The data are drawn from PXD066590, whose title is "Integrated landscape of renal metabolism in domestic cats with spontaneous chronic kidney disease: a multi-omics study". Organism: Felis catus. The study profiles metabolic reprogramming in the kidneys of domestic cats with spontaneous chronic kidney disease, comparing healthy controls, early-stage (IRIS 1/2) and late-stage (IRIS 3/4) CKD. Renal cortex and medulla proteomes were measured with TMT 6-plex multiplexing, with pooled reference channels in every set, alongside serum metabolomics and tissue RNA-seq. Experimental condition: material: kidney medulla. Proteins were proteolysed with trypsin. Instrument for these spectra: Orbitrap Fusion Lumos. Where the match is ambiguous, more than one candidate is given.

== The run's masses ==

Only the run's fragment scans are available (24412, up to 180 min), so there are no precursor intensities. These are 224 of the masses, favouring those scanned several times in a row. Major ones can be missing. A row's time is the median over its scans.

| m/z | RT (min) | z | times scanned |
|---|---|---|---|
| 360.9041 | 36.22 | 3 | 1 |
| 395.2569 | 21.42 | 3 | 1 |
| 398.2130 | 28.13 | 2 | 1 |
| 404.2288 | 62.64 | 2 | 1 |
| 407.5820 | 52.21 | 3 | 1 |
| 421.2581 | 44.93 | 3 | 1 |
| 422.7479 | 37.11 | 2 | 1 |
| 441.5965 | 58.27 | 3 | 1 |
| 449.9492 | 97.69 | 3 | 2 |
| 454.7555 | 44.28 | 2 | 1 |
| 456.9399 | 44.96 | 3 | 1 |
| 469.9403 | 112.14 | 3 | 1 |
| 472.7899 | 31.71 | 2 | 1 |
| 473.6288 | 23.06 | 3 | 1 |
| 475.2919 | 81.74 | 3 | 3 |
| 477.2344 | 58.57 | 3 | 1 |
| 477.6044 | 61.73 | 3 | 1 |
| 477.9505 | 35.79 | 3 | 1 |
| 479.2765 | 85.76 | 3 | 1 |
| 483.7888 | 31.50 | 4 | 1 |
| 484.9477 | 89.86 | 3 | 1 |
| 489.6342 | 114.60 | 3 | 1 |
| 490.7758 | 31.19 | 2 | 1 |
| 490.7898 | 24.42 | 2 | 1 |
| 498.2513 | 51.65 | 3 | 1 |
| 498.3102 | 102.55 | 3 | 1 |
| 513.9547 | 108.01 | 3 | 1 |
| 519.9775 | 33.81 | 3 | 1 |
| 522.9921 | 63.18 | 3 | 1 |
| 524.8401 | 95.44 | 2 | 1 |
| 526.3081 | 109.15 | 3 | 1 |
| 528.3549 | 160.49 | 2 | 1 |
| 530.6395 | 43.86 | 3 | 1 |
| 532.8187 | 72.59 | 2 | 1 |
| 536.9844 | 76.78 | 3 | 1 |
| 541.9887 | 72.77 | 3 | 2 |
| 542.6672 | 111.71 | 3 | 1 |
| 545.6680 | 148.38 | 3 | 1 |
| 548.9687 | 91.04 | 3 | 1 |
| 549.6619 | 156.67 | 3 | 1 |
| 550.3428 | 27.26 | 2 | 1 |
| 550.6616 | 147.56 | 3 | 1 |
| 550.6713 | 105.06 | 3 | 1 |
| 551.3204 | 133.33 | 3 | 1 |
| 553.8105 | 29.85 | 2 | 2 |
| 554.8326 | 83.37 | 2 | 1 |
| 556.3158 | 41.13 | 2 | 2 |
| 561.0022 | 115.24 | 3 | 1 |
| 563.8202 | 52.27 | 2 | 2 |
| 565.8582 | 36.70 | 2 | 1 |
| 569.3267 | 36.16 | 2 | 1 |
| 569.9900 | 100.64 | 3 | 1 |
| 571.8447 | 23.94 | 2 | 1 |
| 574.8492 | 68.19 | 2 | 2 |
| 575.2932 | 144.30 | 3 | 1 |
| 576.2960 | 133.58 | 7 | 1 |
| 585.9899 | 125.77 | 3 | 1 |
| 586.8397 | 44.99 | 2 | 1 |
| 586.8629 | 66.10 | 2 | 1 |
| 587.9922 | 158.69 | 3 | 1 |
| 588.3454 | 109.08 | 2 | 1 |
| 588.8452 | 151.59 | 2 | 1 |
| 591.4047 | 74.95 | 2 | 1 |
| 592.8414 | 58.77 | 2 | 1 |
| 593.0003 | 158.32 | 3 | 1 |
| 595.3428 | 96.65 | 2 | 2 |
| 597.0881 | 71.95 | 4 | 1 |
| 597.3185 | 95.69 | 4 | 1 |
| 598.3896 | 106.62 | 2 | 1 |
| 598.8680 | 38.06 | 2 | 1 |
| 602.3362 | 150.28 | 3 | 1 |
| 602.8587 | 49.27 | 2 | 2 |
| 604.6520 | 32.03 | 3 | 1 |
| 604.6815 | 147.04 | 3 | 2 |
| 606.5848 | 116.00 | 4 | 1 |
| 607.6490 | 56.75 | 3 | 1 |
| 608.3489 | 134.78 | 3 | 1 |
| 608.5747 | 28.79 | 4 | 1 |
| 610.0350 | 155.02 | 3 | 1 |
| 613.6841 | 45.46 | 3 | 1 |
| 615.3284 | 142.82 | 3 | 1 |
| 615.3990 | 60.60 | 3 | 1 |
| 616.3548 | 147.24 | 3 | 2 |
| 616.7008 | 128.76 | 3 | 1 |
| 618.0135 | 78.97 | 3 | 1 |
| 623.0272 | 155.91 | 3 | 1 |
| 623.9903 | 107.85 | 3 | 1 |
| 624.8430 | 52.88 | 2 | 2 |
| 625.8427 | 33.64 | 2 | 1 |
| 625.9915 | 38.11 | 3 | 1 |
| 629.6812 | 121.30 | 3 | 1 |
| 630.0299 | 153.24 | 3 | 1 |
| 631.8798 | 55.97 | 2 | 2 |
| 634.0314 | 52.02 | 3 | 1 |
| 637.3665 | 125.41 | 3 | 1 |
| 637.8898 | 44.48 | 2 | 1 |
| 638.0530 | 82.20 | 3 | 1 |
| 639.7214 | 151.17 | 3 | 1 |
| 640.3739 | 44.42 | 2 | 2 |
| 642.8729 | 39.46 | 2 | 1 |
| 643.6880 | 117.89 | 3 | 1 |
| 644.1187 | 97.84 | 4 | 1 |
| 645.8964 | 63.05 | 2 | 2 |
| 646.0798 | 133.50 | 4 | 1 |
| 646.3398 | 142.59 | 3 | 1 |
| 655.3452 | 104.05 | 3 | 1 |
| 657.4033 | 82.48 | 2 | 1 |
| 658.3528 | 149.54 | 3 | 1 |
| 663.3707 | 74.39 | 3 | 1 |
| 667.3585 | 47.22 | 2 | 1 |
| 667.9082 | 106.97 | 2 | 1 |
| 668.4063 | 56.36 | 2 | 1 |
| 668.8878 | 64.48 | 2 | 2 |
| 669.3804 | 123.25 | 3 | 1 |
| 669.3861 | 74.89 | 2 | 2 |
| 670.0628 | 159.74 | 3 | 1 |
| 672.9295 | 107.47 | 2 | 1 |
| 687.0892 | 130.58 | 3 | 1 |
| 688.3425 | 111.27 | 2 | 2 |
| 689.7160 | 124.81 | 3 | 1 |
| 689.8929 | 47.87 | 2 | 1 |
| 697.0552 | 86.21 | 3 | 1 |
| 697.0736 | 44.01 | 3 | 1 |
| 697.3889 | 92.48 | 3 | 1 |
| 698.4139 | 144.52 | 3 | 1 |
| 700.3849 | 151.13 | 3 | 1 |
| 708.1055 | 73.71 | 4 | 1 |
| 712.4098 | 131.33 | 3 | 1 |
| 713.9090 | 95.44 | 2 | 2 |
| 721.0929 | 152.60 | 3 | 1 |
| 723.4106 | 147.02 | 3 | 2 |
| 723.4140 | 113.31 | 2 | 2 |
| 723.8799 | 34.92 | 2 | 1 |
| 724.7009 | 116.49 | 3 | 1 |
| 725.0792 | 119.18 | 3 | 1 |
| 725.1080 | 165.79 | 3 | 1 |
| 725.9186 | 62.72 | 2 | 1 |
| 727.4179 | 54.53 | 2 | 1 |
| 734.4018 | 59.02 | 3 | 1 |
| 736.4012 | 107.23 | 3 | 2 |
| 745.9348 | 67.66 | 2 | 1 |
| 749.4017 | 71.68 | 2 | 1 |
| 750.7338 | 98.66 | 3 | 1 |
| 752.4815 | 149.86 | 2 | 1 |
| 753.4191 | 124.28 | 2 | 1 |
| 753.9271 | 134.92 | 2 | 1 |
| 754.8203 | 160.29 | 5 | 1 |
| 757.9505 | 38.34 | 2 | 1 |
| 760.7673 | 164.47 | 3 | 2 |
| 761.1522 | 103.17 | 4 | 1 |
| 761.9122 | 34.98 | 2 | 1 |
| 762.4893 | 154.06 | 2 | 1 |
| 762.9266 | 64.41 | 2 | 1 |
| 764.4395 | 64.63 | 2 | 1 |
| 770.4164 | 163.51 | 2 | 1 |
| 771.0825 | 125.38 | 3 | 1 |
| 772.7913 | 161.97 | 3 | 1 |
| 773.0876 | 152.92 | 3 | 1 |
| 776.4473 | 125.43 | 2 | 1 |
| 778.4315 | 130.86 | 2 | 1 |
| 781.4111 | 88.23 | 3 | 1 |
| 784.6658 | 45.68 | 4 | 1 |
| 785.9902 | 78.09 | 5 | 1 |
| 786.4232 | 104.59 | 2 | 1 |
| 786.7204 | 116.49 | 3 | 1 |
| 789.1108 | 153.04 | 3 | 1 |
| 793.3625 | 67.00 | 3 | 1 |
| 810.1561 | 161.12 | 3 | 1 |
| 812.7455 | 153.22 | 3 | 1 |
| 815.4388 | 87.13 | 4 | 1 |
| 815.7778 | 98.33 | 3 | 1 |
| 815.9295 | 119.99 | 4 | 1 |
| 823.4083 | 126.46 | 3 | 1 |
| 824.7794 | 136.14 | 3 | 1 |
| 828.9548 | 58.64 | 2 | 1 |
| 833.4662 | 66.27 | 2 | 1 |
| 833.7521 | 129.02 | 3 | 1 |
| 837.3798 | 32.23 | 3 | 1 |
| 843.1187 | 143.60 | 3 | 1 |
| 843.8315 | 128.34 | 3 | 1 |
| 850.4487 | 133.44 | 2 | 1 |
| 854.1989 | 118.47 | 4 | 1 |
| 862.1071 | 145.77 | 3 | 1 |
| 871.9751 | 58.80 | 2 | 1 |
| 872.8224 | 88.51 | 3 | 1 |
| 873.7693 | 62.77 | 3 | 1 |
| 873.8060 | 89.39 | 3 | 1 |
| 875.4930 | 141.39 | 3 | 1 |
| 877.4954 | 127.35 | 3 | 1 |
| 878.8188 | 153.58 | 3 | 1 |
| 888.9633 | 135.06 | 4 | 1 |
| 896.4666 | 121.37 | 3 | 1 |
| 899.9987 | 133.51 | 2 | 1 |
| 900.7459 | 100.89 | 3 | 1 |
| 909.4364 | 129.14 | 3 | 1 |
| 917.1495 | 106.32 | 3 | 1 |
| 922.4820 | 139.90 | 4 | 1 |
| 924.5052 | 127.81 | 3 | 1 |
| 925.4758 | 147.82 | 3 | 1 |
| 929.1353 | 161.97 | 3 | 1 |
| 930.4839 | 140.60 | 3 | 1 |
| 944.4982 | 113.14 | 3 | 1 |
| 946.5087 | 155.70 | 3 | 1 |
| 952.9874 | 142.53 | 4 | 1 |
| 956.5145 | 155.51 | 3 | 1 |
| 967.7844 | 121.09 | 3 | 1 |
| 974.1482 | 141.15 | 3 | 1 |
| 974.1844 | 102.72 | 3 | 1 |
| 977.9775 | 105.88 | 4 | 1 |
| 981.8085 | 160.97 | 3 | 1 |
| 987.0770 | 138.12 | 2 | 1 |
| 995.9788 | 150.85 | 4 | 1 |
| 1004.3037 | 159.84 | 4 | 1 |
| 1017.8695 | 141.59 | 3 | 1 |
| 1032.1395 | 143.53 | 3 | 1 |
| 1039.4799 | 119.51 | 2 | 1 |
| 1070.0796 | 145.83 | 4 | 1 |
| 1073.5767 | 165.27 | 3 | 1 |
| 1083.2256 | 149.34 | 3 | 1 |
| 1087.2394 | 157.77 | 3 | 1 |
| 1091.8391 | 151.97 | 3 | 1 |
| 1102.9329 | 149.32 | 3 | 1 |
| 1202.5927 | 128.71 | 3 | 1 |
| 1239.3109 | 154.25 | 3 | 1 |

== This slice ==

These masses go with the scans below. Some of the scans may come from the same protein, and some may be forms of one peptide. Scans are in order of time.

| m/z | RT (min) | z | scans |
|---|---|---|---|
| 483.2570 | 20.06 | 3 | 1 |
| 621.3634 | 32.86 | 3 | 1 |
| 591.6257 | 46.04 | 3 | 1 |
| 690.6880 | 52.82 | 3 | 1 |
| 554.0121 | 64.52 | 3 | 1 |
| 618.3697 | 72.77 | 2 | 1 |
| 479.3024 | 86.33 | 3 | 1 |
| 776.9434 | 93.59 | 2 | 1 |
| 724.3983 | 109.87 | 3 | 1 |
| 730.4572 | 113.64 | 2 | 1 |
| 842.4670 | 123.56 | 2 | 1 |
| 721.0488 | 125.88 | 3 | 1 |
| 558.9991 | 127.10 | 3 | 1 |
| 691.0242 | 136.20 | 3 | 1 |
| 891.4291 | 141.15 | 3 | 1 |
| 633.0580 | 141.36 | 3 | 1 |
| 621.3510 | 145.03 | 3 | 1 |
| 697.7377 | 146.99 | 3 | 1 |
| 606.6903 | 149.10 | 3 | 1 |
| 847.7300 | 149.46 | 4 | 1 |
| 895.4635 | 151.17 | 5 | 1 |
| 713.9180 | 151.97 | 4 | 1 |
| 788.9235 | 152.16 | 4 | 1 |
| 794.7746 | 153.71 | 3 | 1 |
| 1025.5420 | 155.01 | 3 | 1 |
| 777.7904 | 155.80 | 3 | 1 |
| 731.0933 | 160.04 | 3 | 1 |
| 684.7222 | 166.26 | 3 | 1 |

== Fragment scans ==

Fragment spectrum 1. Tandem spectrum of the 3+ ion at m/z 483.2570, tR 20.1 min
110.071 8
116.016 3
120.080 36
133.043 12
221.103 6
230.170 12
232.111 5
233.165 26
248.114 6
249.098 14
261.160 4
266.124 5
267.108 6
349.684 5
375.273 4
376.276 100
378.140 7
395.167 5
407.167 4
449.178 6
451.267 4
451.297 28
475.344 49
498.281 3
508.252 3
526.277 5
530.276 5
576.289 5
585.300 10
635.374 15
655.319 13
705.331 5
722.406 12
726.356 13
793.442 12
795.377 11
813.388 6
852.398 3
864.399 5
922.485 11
Sequence: FIQHEASC(+57.02)VK(+229.16), 99%
From: Complement C3 (C3, A0ABI8ASK7)
Annotated peaks: 376.276 y(1), 475.344 y(2), 635.374 y(3), 722.406 y(4), 793.442 y(5), 922.485 y(6), 530.276 y(7) 2+, 261.160 b(2), 526.277 b(4), 655.319 b(5), 726.356 b(6), 813.388 b(7), 585.300 y(8)-H2O 2+, 795.377 b(7)-H2O, 233.165 a(2), 498.281 a(4), 249.098 int(HE-H2O), 266.124 int(QH), 267.108 int(HE), 395.167 int(QHE), 508.252 int(IQHE), 110.071 immonium H, 120.080 immonium F, 133.043 immonium C(cam), 230.170 whole tag

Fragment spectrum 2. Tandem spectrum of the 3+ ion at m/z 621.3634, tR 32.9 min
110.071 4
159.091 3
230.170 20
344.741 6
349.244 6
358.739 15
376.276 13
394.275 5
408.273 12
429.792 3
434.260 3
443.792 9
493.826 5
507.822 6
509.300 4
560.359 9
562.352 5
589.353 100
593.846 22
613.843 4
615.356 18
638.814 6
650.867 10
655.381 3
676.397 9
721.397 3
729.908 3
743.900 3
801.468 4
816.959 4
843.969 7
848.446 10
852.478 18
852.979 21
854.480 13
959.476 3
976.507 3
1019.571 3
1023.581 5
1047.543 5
Sequence: (+229.16)-K(+229.16)EVAQGDNWK(+229.16), 99%
From: Intercellular adhesion molecule 1 (ICAM1, A0ABI7Z913)
Annotated peaks: 376.276 y(1), 562.352 y(2), 676.397 y(3), 848.446 y(5), 976.507 y(6), 1047.543 y(7), 358.739 b(2) 2+, 408.273 b(3) 2+, 443.792 b(4) 2+, 507.822 b(5) 2+, 593.846 b(7) 2+, 650.867 b(8) 2+, 743.900 b(9) 2+, 959.476 y(6)-NH3, 615.356 p-H2O 3+, 159.091 immonium W, 230.170 whole tag

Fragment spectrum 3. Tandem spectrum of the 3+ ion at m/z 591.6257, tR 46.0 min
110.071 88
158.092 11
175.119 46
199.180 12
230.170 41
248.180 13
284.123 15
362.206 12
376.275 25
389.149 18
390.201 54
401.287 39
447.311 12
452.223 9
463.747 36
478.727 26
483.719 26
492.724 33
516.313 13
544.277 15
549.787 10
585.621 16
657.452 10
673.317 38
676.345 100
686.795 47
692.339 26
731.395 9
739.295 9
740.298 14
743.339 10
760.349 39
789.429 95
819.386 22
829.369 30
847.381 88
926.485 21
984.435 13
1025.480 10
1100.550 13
Sequence: (+229.16)-C(+57.02)PGESSHIC(+57.02)DLIR, 99%
From: Palmitoyl-protein thioesterase 1 (PPT1, A0ABI8AIZ6)
Annotated peaks: 175.119 y(1), 401.287 y(3), 516.313 y(4), 676.345 y(5), 789.429 y(6), 926.485 y(7), 463.747 y(7) 2+, 1100.550 y(9), 692.339 y(12) 2+, 390.201 b(1), 544.277 b(3), 673.317 b(4), 760.349 b(5), 847.381 b(6), 984.435 b(7), 492.724 b(7) 2+, 686.795 b(10) 2+, 743.339 b(11) 2+, 158.092 y(1)-NH3, 829.369 b(6)-H2O, 483.719 b(7)-H2O 2+, 362.206 a(1), 819.386 a(6), 585.621 p-H2O 3+, 284.123 int(PGE), 389.149 int(IC(+57.02)D), 110.071 immonium H, 230.170 whole tag

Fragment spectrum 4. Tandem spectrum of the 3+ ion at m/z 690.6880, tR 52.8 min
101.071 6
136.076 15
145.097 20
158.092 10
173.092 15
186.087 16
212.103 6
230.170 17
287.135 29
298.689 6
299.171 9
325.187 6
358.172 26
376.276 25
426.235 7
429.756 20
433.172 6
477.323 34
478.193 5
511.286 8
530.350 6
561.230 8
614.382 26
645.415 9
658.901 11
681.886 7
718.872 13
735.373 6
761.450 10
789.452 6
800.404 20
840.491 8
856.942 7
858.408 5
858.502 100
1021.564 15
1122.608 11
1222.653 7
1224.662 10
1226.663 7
Sequence: TANAIYGEQTYPFHTK(+229.16), 99%
From: Serpin B10 (SERPINB10, A0ABI7X796)
Annotated peaks: 376.276 y(1), 477.323 y(2), 614.382 y(3), 761.450 y(4), 858.502 y(5), 429.756 y(5) 2+, 1021.564 y(6), 511.286 y(6) 2+, 1122.608 y(7), 718.872 y(10) 2+, 800.404 y(11) 2+, 856.942 y(12) 2+, 173.092 b(2), 287.135 b(3), 358.172 b(4), 298.689 y(3)-H2O 2+, 840.491 y(5)-H2O, 145.097 a(2), 158.092 int(AN-CO), 186.087 int(AN), 299.171 int(NAI), 478.193 int(YGEQ), 101.071 immonium Q, 136.076 immonium Y, 230.170 whole tag

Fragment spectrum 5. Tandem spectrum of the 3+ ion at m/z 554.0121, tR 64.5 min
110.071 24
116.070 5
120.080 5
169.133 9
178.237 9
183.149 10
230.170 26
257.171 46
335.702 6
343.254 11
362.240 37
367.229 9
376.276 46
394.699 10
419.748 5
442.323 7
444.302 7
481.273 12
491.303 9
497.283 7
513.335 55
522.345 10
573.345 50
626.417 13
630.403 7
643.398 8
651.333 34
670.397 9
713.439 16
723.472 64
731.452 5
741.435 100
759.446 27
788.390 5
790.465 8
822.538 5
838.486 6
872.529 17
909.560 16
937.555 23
Sequence: (+229.16)-LTEPAPVPIHK(+229.16), 99%
From: Rab3 GTPase-activating protein catalytic subunit (RAB3GAP1, A0ABI7YCG6)
Annotated peaks: 376.276 y(1), 513.335 y(2), 257.171 y(2) 2+, 626.417 y(3), 723.472 y(4), 362.240 y(4) 2+, 822.538 y(5), 343.254 b(1), 444.302 b(2), 573.345 b(3), 670.397 b(4), 741.435 b(5), 838.486 b(6), 937.555 b(7), 713.439 a(5), 909.560 a(7), 110.071 immonium H, 230.170 whole tag

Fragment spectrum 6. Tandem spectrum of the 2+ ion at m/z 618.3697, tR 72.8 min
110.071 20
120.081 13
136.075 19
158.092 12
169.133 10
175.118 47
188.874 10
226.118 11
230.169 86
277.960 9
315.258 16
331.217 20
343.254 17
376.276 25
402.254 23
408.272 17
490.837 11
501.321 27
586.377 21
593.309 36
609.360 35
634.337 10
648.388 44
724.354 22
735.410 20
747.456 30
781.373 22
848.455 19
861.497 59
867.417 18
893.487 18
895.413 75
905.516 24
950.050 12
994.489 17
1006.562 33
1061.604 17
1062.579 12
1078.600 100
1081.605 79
Sequence: (+229.16)-TAVFVNISR, 99%
From: Glyoxylate and hydroxypyruvate reductase (GRHPR, A0ABI7WNE2)
Annotated peaks: 175.118 y(1), 735.410 y(6), 905.516 y(8), 331.217 b(1), 402.254 b(2), 501.321 b(3), 648.388 b(4), 747.456 b(5), 861.497 b(6), 1061.604 b(8), 158.092 y(1)-NH3, 609.360 p-H2O 2+, 120.081 immonium F, 230.169 whole tag

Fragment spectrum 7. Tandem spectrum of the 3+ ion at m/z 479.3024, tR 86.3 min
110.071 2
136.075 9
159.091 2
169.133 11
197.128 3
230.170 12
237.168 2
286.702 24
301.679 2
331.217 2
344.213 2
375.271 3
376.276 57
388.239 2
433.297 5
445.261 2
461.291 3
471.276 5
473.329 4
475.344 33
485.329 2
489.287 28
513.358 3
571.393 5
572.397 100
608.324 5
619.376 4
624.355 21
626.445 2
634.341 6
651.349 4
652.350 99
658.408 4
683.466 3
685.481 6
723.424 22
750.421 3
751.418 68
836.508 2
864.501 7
Sequence: (+229.16)-TGTYVLPVK(+229.16), 99%
From: Alpha-2-macroglobulin (A2M, A0ABI7YCN6)
Annotated peaks: 376.276 y(1), 475.344 y(2), 572.397 y(3), 286.702 y(3) 2+, 685.481 y(4), 331.217 b(1), 388.239 b(2), 489.287 b(3), 652.350 b(4), 751.418 b(5), 864.501 b(6), 471.276 b(3)-H2O, 634.341 b(4)-H2O, 461.291 a(3), 624.355 a(4), 723.424 a(5), 836.508 a(6), 169.133 int(PV-CO), 197.128 int(PV), 136.075 immonium Y, 230.170 whole tag
Probable second peptide in the scan: (+229.16)-AVLLGPPGAGK(+229.16) (3+, m/z 479.98): 433.297 y(2), 513.358 b(3), 626.445 b(4), 658.408 y(5), 683.466 b(5)

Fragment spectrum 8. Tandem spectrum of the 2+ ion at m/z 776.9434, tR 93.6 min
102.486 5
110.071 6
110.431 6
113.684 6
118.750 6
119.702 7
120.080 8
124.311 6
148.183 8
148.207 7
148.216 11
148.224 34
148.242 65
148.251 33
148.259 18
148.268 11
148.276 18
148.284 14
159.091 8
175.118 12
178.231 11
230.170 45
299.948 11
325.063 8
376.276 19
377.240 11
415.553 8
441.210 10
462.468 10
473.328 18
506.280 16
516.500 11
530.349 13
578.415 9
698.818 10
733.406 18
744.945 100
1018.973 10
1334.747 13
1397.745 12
Sequence: (+229.16)-FEVQVTM(+15.99)PK(+229.16), 90%
From: Alpha-2-macroglobulin (A2M, A0ABI7YCN6)
Annotated peaks: 376.276 y(1), 473.328 y(2), 377.240 b(1), 506.280 b(2), 733.406 b(4), 744.945 p-CH4SO 2+, 120.080 immonium F, 230.170 whole tag

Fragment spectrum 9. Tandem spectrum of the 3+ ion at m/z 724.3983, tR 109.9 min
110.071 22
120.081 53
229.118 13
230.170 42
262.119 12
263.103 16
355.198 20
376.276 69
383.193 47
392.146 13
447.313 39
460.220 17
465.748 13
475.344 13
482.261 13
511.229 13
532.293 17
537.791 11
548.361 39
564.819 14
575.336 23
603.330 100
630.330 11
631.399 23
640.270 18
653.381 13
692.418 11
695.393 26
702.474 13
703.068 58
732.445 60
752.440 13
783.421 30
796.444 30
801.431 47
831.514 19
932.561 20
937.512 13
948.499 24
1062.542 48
Sequence: (+229.16)-STGGAPTFNITVTM(+15.99)TAK(+229.16), 99%
From: Profilin (PFN1, A0ABI7ZTY4)
Annotated peaks: 376.276 y(1), 447.313 y(2), 548.361 y(3), 695.393 y(4), 796.444 y(5), 532.293 b(4), 603.330 b(5), 801.431 b(7), 948.499 b(8), 1062.542 b(9), 631.399 y(4)-CH4SO, 732.445 y(5)-CH4SO, 831.514 y(6)-CH4SO, 932.561 y(7)-CH4SO, 783.421 b(7)-H2O, 575.336 a(5), 703.068 p-CH4SO 3+, 262.119 int(FN), 460.220 int(PTFN), 120.081 immonium F, 230.170 whole tag

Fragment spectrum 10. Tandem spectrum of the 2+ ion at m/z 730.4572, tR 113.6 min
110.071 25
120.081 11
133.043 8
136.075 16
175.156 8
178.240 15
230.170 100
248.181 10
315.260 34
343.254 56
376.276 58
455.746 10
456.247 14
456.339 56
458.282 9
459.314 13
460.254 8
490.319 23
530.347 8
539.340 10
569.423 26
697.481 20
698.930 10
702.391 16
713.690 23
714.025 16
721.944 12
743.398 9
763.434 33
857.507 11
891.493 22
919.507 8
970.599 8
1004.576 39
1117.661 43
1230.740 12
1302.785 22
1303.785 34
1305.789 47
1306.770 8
Sequence: (+229.16)-IILQC(+57.02)LNK(+229.16), 99%
From: NADH dehydrogenase [ubiquinone] iron-sulfur protein 2, mitochondrial (NDUFS2, A0ABI7XZL4)
Annotated peaks: 376.276 y(1), 490.319 y(2), 763.434 y(4), 891.493 y(5), 1004.576 y(6), 1117.661 y(7), 343.254 b(1), 456.339 b(2), 569.423 b(3), 697.481 b(4), 857.507 b(5), 970.599 b(6), 315.260 a(1), 721.944 p-NH3 2+, 133.043 immonium C(cam), 230.170 whole tag

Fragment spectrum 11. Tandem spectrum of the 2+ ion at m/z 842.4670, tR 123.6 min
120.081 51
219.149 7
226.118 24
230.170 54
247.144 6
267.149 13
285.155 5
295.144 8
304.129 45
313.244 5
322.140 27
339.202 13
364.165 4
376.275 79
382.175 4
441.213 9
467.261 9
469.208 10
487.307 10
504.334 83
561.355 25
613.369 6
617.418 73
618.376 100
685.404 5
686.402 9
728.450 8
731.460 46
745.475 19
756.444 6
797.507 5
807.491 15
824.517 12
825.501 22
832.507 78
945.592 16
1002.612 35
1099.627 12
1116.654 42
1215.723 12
Sequence: SSFFVNGLTLGGQK(+229.16), 99%
From: Profilin (PFN1, A0ABI7ZTY4)
Annotated peaks: 376.275 y(1), 504.334 y(2), 561.355 y(3), 618.376 y(4), 731.460 y(5), 832.507 y(6), 945.592 y(7), 1002.612 y(8), 1116.654 y(9), 1215.723 y(10), 322.140 b(3), 469.208 b(4), 487.307 y(2)-NH3, 1099.627 y(9)-NH3, 304.129 b(3)-H2O, 441.213 a(4), 219.149 int(FV-CO), 247.144 int(FV), 267.149 int(FF-CO), 285.155 int(NGL), 295.144 int(FF), 364.165 int(SFF-H2O), 382.175 int(SFF), 120.081 immonium F, 230.170 whole tag

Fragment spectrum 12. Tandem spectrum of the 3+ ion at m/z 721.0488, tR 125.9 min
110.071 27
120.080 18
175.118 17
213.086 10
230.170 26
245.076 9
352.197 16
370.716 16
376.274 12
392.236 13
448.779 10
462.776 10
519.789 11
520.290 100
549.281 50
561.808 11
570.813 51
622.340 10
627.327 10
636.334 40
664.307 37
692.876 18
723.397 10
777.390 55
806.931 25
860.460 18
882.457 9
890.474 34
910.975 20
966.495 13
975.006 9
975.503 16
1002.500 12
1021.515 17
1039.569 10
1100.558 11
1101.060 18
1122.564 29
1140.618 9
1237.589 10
Sequence: (+229.16)-RPQEALDTMILDIC(+57.02)TR, 99%
From: Complement C3 (C3, A0ABI8ASK7)
Annotated peaks: 175.118 y(1), 549.281 y(4), 664.307 y(5), 777.390 y(6), 890.474 y(7), 1021.515 y(8), 1122.564 y(9), 1237.589 y(10), 370.716 b(4) 2+, 462.776 b(6) 2+, 1039.569 b(7), 520.290 b(7) 2+, 1140.618 b(8), 570.813 b(8) 2+, 636.334 b(9) 2+, 692.876 b(10) 2+, 806.931 b(12) 2+, 723.397 b(4)-NH3, 561.808 b(8)-H2O 2+, 627.327 b(9)-H2O 2+, 230.170 whole tag

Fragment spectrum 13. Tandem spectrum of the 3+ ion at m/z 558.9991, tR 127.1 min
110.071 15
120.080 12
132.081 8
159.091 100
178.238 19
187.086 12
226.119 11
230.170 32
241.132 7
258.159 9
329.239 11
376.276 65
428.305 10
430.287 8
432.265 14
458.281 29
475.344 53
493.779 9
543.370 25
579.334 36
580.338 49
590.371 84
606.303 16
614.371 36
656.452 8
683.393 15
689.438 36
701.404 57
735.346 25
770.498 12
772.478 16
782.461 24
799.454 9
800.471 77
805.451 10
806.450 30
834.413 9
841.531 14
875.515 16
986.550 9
Sequence: (+229.16)-VVADSVWVDVK(+229.16), 99%
From: Complement C3 (C3, A0ABI8ASK7)
Annotated peaks: 376.276 y(1), 475.344 y(2), 590.371 y(3), 689.438 y(4), 875.515 y(5), 329.239 b(1), 428.305 b(2), 614.371 b(4), 701.404 b(5), 800.471 b(6), 986.550 b(7), 683.393 b(5)-H2O, 782.461 b(6)-H2O, 772.478 a(6), 159.091 immonium W, 230.170 whole tag

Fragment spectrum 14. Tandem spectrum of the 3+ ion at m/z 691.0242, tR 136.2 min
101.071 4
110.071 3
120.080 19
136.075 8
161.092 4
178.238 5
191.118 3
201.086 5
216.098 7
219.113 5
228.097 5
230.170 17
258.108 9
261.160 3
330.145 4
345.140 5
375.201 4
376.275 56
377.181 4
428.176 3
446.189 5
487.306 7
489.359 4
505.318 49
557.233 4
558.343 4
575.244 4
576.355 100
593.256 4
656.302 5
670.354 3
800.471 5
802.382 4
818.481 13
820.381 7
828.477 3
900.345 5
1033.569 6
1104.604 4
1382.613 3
Sequence: STGEAFVQFASQEIAEK(+229.16), 99%
From: RRM domain-containing protein (HNRNPH1, A0ABI7ZRR1)
Annotated peaks: 376.275 y(1), 505.318 y(2), 576.355 y(3), 818.481 y(5), 1033.569 y(7), 1104.604 y(8), 446.189 b(5), 593.256 b(6), 820.381 b(8), 1382.613 b(13), 487.306 y(2)-H2O, 558.343 y(3)-H2O, 800.471 y(5)-H2O, 228.097 b(3)-H2O, 428.176 b(5)-H2O, 575.244 b(6)-H2O, 161.092 a(2), 191.118 int(AF-CO), 201.086 int(EA), 216.098 int(SQ), 219.113 int(AF), 258.108 int(QE), 345.140 int(SQE), 375.201 int(FVQ), 101.071 immonium Q, 120.080 immonium F, 230.170 whole tag

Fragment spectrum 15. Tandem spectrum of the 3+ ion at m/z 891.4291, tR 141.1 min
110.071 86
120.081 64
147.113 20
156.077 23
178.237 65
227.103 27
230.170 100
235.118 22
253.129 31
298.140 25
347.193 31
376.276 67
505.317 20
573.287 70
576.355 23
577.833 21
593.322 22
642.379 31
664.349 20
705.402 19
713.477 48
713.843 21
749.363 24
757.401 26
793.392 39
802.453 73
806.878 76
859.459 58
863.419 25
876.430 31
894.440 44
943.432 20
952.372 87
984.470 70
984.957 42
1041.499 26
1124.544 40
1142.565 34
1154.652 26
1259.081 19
Sequence: no reliable match

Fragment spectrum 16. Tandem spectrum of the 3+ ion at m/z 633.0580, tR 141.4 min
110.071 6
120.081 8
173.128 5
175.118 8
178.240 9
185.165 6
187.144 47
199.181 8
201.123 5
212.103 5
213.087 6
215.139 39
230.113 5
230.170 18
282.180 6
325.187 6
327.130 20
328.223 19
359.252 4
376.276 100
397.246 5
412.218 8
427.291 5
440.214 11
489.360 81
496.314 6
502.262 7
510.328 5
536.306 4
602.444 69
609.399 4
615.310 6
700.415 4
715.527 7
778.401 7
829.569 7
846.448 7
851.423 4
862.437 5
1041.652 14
Sequence: TIIVSIQTPDNILIK(+229.16), 99%
From: Complement C3 (C3, A0ABI8ASK7)
Annotated peaks: 376.276 y(1), 489.360 y(2), 602.444 y(3), 715.527 y(4), 829.569 y(5), 1041.652 y(7), 215.139 b(2), 328.223 b(3), 427.291 b(4), 359.252 y(1)-NH3, 496.314 b(5)-H2O, 609.399 b(6)-H2O, 187.144 a(2), 173.128 int(SI-CO), 201.123 int(SI), 212.103 int(QT-H2O), 213.087 int(PD), 230.113 int(QT), 327.130 int(PDN), 440.214 int(PDNI), 230.170 whole tag

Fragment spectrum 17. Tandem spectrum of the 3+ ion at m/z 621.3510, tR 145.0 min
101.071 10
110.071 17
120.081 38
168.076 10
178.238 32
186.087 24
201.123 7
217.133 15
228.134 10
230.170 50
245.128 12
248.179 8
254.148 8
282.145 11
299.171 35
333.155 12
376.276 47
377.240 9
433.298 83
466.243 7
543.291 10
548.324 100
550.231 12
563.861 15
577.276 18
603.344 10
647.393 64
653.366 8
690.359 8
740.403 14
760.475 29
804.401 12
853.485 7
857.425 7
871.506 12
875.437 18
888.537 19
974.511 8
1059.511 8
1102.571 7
Sequence: QGIPFFGQVQLVDGK(+229.16), 99%
From: Alpha-2-macroglobulin (A2M, A0ABI7YCN6)
Annotated peaks: 376.276 y(1), 433.298 y(2), 548.324 y(3), 647.393 y(4), 760.475 y(5), 888.537 y(6), 186.087 b(2), 299.171 b(3), 543.291 b(5), 690.359 b(6), 875.437 b(8), 974.511 b(9), 1102.571 b(10), 871.506 y(6)-NH3, 168.076 b(2)-H2O, 282.145 b(3)-NH3, 857.425 b(8)-H2O, 101.071 a(1), 217.133 int(PF-CO), 228.134 int(QV), 245.128 int(PF), 333.155 int(FGQ), 577.276 int(PFFGQ), 120.081 immonium F, 230.170 whole tag

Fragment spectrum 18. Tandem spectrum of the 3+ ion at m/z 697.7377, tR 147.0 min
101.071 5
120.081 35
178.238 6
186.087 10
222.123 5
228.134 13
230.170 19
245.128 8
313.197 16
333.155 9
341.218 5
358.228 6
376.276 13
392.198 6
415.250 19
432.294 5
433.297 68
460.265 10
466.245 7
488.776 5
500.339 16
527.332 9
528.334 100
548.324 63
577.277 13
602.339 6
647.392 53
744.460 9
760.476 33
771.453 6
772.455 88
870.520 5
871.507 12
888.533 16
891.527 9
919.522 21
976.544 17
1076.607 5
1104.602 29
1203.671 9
Relative to scan 17, the neutral mass is about 229.16 Da heavier. The peaks in common include that scan's y(1), y(2), y(3), y(4), y(5) and y(6). Shifted by that mass: that scan's b(2) to 415.250, b(3) to 528.334, b(5) to 772.455, b(6) to 919.522, b(8) to 1104.602.
Sequence: (+229.16)-QGIPFFGQVQLVDGK(+229.16), 99%
From: Alpha-2-macroglobulin (A2M, A0ABI7YCN6)
Annotated peaks: 376.276 y(1), 433.297 y(2), 548.324 y(3), 647.392 y(4), 760.476 y(5), 888.533 y(6), 358.228 b(1), 415.250 b(2), 528.334 b(3), 772.455 b(5), 919.522 b(6), 976.544 b(7), 1104.602 b(8), 1203.671 b(9), 870.520 y(6)-H2O, 871.507 y(6)-NH3, 500.339 a(3), 744.460 a(5), 891.527 a(6), 1076.607 a(8), 186.087 int(GQ), 228.134 int(QV), 245.128 int(PF), 333.155 int(FGQ), 341.218 int(VQL), 392.198 int(PFF), 577.277 int(PFFGQ), 101.071 immonium Q, 120.081 immonium F, 230.170 whole tag

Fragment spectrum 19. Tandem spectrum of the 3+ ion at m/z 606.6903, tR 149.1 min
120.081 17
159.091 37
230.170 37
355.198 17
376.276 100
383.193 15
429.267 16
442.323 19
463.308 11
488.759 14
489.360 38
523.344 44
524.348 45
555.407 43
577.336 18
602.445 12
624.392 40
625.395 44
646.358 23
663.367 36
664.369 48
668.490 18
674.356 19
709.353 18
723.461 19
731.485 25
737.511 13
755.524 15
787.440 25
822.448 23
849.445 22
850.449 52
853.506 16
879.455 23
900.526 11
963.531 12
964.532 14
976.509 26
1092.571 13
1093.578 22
Sequence: (+229.16)-VLLLSSPGLEELYR, 99%
From: DBC1/CARP1 catalytically inactive NUDIX hydrolase domain-containing protein (CCAR2, A0ABI8A8M2)
Annotated peaks: 709.353 y(5), 879.455 y(7), 976.509 y(8), 488.759 y(8) 2+, 442.323 b(2), 555.407 b(3), 668.490 b(4), 755.524 b(5), 737.511 b(5)-H2O, 355.198 int(SPGL), 230.170 whole tag
Probable second peptide in the scan: (+229.16)-AQFSWIEVTFK(+229.16) (3+, m/z 605.35): 376.276 y(1), 429.267 b(2), 523.344 y(2), 624.392 y(3), 663.367 b(4), 723.461 y(4), 849.445 b(5)

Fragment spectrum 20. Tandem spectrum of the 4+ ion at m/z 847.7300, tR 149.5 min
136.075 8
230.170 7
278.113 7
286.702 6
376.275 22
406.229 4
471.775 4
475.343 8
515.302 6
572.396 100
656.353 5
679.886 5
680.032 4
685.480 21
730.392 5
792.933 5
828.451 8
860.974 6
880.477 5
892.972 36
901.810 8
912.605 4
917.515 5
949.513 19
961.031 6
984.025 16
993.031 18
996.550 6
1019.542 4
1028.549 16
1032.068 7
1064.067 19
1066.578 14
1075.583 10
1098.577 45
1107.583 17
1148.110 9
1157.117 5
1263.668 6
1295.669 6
Sequence: (+229.16)-AVDQSVLLM(+15.99)RPEAELSAASVYNLLPVK(+229.16), 99%
From: Alpha-2-macroglobulin (A2M, A0ABI7YCN6)
Annotated peaks: 376.275 y(1), 475.343 y(2), 572.396 y(3), 286.702 y(3) 2+, 685.480 y(4), 912.605 y(6), 515.302 b(3), 730.392 b(5), 679.886 b(10) 2+, 792.933 b(12) 2+, 828.451 b(13) 2+, 892.972 b(14) 2+, 949.513 b(15) 2+, 993.031 b(16) 2+, 1028.549 b(17) 2+, 1064.067 b(18) 2+, 1107.583 b(19) 2+, 1157.117 b(20) 2+, 1295.669 b(22) 2+, 984.025 b(16)-H2O 2+, 1019.542 b(17)-H2O 2+, 1098.577 b(19)-H2O 2+, 1148.110 b(20)-H2O 2+, 278.113 int(YN), 136.075 immonium Y, 230.170 whole tag

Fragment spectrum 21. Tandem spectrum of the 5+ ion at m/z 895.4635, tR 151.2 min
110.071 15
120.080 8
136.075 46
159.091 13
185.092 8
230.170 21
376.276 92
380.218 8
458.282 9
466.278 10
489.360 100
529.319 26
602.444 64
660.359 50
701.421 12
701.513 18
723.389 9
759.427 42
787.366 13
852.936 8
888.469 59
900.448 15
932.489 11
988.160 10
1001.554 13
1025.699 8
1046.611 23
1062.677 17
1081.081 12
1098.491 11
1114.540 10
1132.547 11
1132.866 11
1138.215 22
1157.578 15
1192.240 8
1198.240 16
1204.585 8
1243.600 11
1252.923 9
Sequence: (+229.16)-EVAMVELTTTNLEWLHGC(+57.02)PPPYHTFEEPTYVLLK(+229.16), 90%
From: Cytochrome c oxidase subunit 1 (MT-CO1, P48888)
Annotated peaks: 376.276 y(1), 489.360 y(2), 602.444 y(3), 701.513 y(4), 1062.677 y(7), 458.282 b(2), 529.319 b(3), 660.359 b(4), 759.427 b(5), 888.469 b(6), 1001.554 b(7), 1157.578 b(18) 2+, 110.071 immonium H, 120.080 immonium F, 136.075 immonium Y, 159.091 immonium W, 230.170 whole tag

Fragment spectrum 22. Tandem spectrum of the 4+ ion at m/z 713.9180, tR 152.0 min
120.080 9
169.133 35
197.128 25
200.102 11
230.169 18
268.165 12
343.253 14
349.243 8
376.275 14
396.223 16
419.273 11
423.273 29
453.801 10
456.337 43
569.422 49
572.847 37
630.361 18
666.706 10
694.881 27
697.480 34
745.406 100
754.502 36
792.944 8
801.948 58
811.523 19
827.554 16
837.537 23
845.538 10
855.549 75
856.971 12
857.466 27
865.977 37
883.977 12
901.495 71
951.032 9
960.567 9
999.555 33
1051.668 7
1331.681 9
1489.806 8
Sequence: (+229.16)-ILLQGTPVAQLTEDAIDAERLK(+229.16), 99%
From: Complement C3 (C3, A0ABI8ASK7)
Annotated peaks: 376.275 y(1), 845.538 y(5), 423.273 y(5) 2+, 960.567 y(6), 572.847 y(8) 2+, 630.361 y(9) 2+, 694.881 y(10) 2+, 1489.806 y(11), 745.406 y(11) 2+, 801.948 y(12) 2+, 865.977 y(13) 2+, 901.495 y(14) 2+, 951.032 y(15) 2+, 999.555 y(16) 2+, 666.706 y(16) 3+, 343.253 b(1), 456.337 b(2), 569.422 b(3), 697.480 b(4), 754.502 b(5), 855.549 b(6), 1051.668 b(8), 792.944 y(12)-H2O 2+, 856.971 y(13)-H2O 2+, 857.466 y(13)-NH3 2+, 837.537 b(6)-H2O, 827.554 a(6), 169.133 int(PV-CO), 197.128 int(PV), 200.102 int(AQ), 268.165 int(PVA), 396.223 int(PVAQ), 230.169 whole tag

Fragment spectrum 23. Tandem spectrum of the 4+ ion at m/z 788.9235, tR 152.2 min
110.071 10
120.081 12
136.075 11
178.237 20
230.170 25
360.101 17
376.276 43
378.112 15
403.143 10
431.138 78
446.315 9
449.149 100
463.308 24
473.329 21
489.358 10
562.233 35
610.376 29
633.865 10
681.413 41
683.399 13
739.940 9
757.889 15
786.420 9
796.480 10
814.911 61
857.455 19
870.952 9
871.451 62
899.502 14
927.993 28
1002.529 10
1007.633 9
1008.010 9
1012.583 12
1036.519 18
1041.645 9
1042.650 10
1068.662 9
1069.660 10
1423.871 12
Sequence: (+229.16)-ADQELLLYSHDNIIC(+57.02)GITSVAFSK(+229.16), 99%
From: G protein subunit beta 4 (GNB4, A0ABI7Z5G8)
Annotated peaks: 376.276 y(1), 463.308 y(2), 610.376 y(3), 681.413 y(4), 786.420 b(5), 899.502 b(6), 1012.583 b(7), 757.889 b(11) 2+, 814.911 b(12) 2+, 871.451 b(13) 2+, 927.993 b(14) 2+, 1008.010 b(15) 2+, 1036.519 b(16) 2+, 110.071 immonium H, 120.081 immonium F, 136.075 immonium Y, 230.170 whole tag

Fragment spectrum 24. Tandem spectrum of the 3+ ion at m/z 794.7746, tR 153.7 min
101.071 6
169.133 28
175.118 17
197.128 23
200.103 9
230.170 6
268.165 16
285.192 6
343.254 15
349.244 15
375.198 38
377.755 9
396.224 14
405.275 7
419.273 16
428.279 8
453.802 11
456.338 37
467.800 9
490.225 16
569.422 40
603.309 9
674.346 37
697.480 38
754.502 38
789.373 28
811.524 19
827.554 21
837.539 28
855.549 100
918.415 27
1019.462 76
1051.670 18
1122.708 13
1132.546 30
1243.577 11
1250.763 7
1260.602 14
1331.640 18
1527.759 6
Against scan 22, the neutral mass is about 470.34 Da lighter. Recurring here: that scan's b(1), b(2), b(3), b(4), b(5), b(6) and b(8). Moved by the same mass: scan 22's y(5) to 375.198 (y(3) here), y(6) to 490.225 (y(4) here), y(11) to 1019.462 (y(9) here).
Sequence: (+229.16)-ILLQGTPVAQLTEDAIDAER, 99%
From: Complement C3 (C3, A0ABI8ASK7)
Annotated peaks: 175.118 y(1), 375.198 y(3), 490.225 y(4), 603.309 y(5), 674.346 y(6), 789.373 y(7), 918.415 y(8), 1019.462 y(9), 1132.546 y(10), 1260.602 y(11), 1331.640 y(12), 1527.759 y(14), 343.254 b(1), 456.338 b(2), 569.422 b(3), 697.480 b(4), 754.502 b(5), 855.549 b(6), 1051.670 b(8), 1122.708 b(9), 1250.763 b(10), 1243.577 y(11)-NH3, 837.539 b(6)-H2O, 827.554 a(6), 169.133 int(PV-CO), 197.128 int(PV), 200.103 int(AQ), 268.165 int(PVA), 396.224 int(PVAQ), 101.071 immonium Q, 230.170 whole tag

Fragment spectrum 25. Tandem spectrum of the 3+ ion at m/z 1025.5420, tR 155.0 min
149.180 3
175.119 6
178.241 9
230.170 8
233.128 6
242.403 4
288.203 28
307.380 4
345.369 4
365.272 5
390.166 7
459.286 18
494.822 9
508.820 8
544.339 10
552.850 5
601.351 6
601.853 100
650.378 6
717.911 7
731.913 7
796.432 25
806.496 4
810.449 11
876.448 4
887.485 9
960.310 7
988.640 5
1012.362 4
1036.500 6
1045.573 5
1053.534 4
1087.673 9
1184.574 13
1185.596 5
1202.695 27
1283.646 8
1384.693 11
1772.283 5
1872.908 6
Sequence: (+229.16)-K(+229.16)GIC(+57.02)VADPYEVTVMQDFFIDLR, 99%
From: Complement C3 (C3, A0ABI8ASK7)
Annotated peaks: 175.119 y(1), 288.203 y(2), 810.449 y(6), 1053.534 y(8), 1184.574 y(9), 1283.646 y(10), 1384.693 y(11), 1872.908 y(15), 459.286 b(4) 2+, 508.820 b(5) 2+, 1087.673 b(6), 544.339 b(6) 2+, 1202.695 b(7), 601.853 b(7) 2+, 650.378 b(8) 2+, 731.913 b(9) 2+, 796.432 b(10) 2+, 887.485 b(12)-H2O 2+, 390.166 int(PYE), 230.170 whole tag

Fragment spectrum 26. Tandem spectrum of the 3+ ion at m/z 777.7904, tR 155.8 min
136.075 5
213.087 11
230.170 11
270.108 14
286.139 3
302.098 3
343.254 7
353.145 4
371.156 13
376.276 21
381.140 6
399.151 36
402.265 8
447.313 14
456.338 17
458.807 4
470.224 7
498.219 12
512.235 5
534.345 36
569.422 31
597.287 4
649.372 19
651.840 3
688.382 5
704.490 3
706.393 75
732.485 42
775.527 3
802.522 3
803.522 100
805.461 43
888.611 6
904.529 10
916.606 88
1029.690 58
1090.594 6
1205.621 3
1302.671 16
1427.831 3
Sequence: (+229.16)-LLIYAILPDGEVVGDSAK(+229.16), 99%
From: Alpha-2-macroglobulin (A2M, A0ABI7YCN6)
Annotated peaks: 376.276 y(1), 447.313 y(2), 534.345 y(3), 649.372 y(4), 706.393 y(5), 805.461 y(6), 904.529 y(7), 1090.594 y(9), 1205.621 y(10), 1302.671 y(11), 651.840 y(11) 2+, 343.254 b(1), 456.338 b(2), 569.422 b(3), 732.485 b(4), 803.522 b(5), 916.606 b(6), 1029.690 b(7), 1427.831 b(11), 688.382 y(5)-H2O, 704.490 a(4), 775.527 a(5), 888.611 a(6), 213.087 int(PD), 270.108 int(PDG), 286.139 int(GEV), 302.098 int(DGE), 399.151 int(PDGE), 498.219 int(PDGEV), 597.287 int(PDGEVV), 136.075 immonium Y, 230.170 whole tag

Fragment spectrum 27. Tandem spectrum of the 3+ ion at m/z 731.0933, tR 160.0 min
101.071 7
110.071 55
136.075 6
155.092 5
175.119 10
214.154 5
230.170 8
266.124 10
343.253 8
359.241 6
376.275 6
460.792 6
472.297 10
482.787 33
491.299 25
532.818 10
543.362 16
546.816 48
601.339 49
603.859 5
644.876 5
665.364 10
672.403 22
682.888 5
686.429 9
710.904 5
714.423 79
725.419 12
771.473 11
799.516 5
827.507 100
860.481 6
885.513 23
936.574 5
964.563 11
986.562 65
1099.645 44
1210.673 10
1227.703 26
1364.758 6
Sequence: (+229.16)-LEEIIHQITNVEAIIAR, 99%
From: Rab3 GTPase-activating protein catalytic subunit (RAB3GAP1, A0ABI7YCG6)
Annotated peaks: 175.119 y(1), 359.241 y(3), 543.362 y(5), 672.403 y(6), 771.473 y(7), 885.513 y(8), 986.562 y(9), 1099.645 y(10), 1227.703 y(11), 1364.758 y(12), 682.888 y(12) 2+, 343.253 b(1), 472.297 b(2), 601.339 b(3), 714.423 b(4), 827.507 b(5), 964.563 b(6), 482.787 b(6) 2+, 546.816 b(7) 2+, 710.904 b(10) 2+, 860.481 b(13) 2+, 1210.673 y(11)-NH3, 644.876 b(9)-H2O 2+, 686.429 a(4), 799.516 a(5), 936.574 a(6), 725.419 p-NH3 3+, 266.124 int(HQ), 101.071 immonium Q, 110.071 immonium H, 230.170 whole tag

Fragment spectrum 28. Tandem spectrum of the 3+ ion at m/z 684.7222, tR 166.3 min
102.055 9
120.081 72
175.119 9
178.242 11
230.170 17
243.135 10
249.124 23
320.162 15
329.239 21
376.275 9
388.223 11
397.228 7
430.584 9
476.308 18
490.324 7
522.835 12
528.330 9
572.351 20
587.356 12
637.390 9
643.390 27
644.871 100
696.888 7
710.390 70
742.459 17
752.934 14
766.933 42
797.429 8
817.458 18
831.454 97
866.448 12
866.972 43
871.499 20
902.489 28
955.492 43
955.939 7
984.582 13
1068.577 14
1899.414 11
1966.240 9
Sequence: (+229.16)-IFFC(+57.02)SALLEVAGQVLR, 99%
From: Intercellular adhesion molecule 1 (ICAM1, A0ABI7Z913)
Annotated peaks: 175.119 y(1), 572.351 y(5), 643.390 y(6), 742.459 y(7), 871.499 y(8), 984.582 y(9), 490.324 b(2), 637.390 b(3), 797.429 b(4), 955.492 b(6), 1068.577 b(7), 866.448 b(5)-H2O, 102.055 immonium E, 120.081 immonium F, 230.170 whole tag

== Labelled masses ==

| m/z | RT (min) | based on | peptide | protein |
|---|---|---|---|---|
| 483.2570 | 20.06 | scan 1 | FIQHEASC(+57.02)VK(+229.16) | Complement C3 (A0ABI8ASK7) |
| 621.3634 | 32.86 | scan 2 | (+229.16)-K(+229.16)EVAQGDNWK(+229.16) | ICAM1 |
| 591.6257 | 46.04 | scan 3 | (+229.16)-C(+57.02)PGESSHIC(+57.02)DLIR | PPT1 |
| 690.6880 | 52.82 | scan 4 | TANAIYGEQTYPFHTK(+229.16) | SERPINB10 |
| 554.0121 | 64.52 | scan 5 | (+229.16)-LTEPAPVPIHK(+229.16) | RAB3GAP1 |
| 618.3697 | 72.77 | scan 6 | (+229.16)-TAVFVNISR | GRHPR |
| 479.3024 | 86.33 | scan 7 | (+229.16)-TGTYVLPVK(+229.16) | A2M |
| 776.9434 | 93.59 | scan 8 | (+229.16)-FEVQVTM(+15.99)PK(+229.16) | A2M |
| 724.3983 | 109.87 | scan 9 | (+229.16)-STGGAPTFNITVTM(+15.99)TAK(+229.16) | PFN1 |
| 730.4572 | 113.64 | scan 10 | (+229.16)-IILQC(+57.02)LNK(+229.16) | NDUFS2 |
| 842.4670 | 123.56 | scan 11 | SSFFVNGLTLGGQK(+229.16) | PFN1 |
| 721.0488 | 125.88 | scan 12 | (+229.16)-RPQEALDTMILDIC(+57.02)TR | Complement C3 (A0ABI8ASK7) |
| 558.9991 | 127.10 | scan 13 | (+229.16)-VVADSVWVDVK(+229.16) | Complement C3 (A0ABI8ASK7) |
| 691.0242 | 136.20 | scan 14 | STGEAFVQFASQEIAEK(+229.16) | HNRNPH1 |
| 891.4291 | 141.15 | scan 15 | no label | - |
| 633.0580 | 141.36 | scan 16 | TIIVSIQTPDNILIK(+229.16) | Complement C3 (A0ABI8ASK7) |
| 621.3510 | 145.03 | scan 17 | QGIPFFGQVQLVDGK(+229.16) | A2M |
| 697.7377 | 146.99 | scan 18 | (+229.16)-QGIPFFGQVQLVDGK(+229.16) | A2M |
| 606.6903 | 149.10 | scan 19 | (+229.16)-VLLLSSPGLEELYR | CCAR2 |
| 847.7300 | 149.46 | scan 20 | (+229.16)-AVDQSVLLM(+15.99)RPEAELSAASVYNLLPVK(+229.16) | A2M |
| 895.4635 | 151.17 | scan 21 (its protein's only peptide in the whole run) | (+229.16)-EVAMVELTTTNLEWLHGC(+57.02)PPPYHTFEEPTYVLLK(+229.16) | MT-CO1 (rests on one peptide) |
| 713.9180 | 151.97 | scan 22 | (+229.16)-ILLQGTPVAQLTEDAIDAERLK(+229.16) | Complement C3 (A0ABI8ASK7) |
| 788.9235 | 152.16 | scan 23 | (+229.16)-ADQELLLYSHDNIIC(+57.02)GITSVAFSK(+229.16) | GNB4 |
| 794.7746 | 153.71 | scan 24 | (+229.16)-ILLQGTPVAQLTEDAIDAER | Complement C3 (A0ABI8ASK7) |
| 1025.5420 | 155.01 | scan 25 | (+229.16)-K(+229.16)GIC(+57.02)VADPYEVTVMQDFFIDLR | Complement C3 (A0ABI8ASK7) |
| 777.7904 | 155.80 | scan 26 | (+229.16)-LLIYAILPDGEVVGDSAK(+229.16) | A2M |
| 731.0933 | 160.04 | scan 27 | (+229.16)-LEEIIHQITNVEAIIAR | RAB3GAP1 |
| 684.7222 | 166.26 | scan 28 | (+229.16)-IFFC(+57.02)SALLEVAGQVLR | ICAM1 |

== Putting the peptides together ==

- Scans 1, 12, 13, 16, 22, 24 and 25: 7 peptides of Complement C3 (C3, A0ABI8ASK7). These scans cover residues 162-176, 547-557, 714-723, 814-835, 981-1002 and 1454-1469 of its 1741 residues.
- Scans 2 and 28: 2 peptides of Intercellular adhesion molecule 1 (ICAM1, A0ABI7Z913). These scans cover residues 67-76 and 367-382 of its 532 residues.
- Scans 5 and 27: 2 peptides of Rab3 GTPase-activating protein catalytic subunit (RAB3GAP1, A0ABI7YCG6). These scans cover residues 417-427 and 876-892 of its 1035 residues.
- Scans 7, 8, 17, 18, 20 and 26: 5 peptides of Alpha-2-macroglobulin (A2M, A0ABI7YCN6). These scans cover residues 218-226, 350-364, 497-505, 529-546 and 588-614 of its 1464 residues.
- Scans 9 and 11: 2 peptides of Profilin (PFN1, A0ABI7ZTY4). These scans cover residues 98-111 and 133-149 of its 181 residues.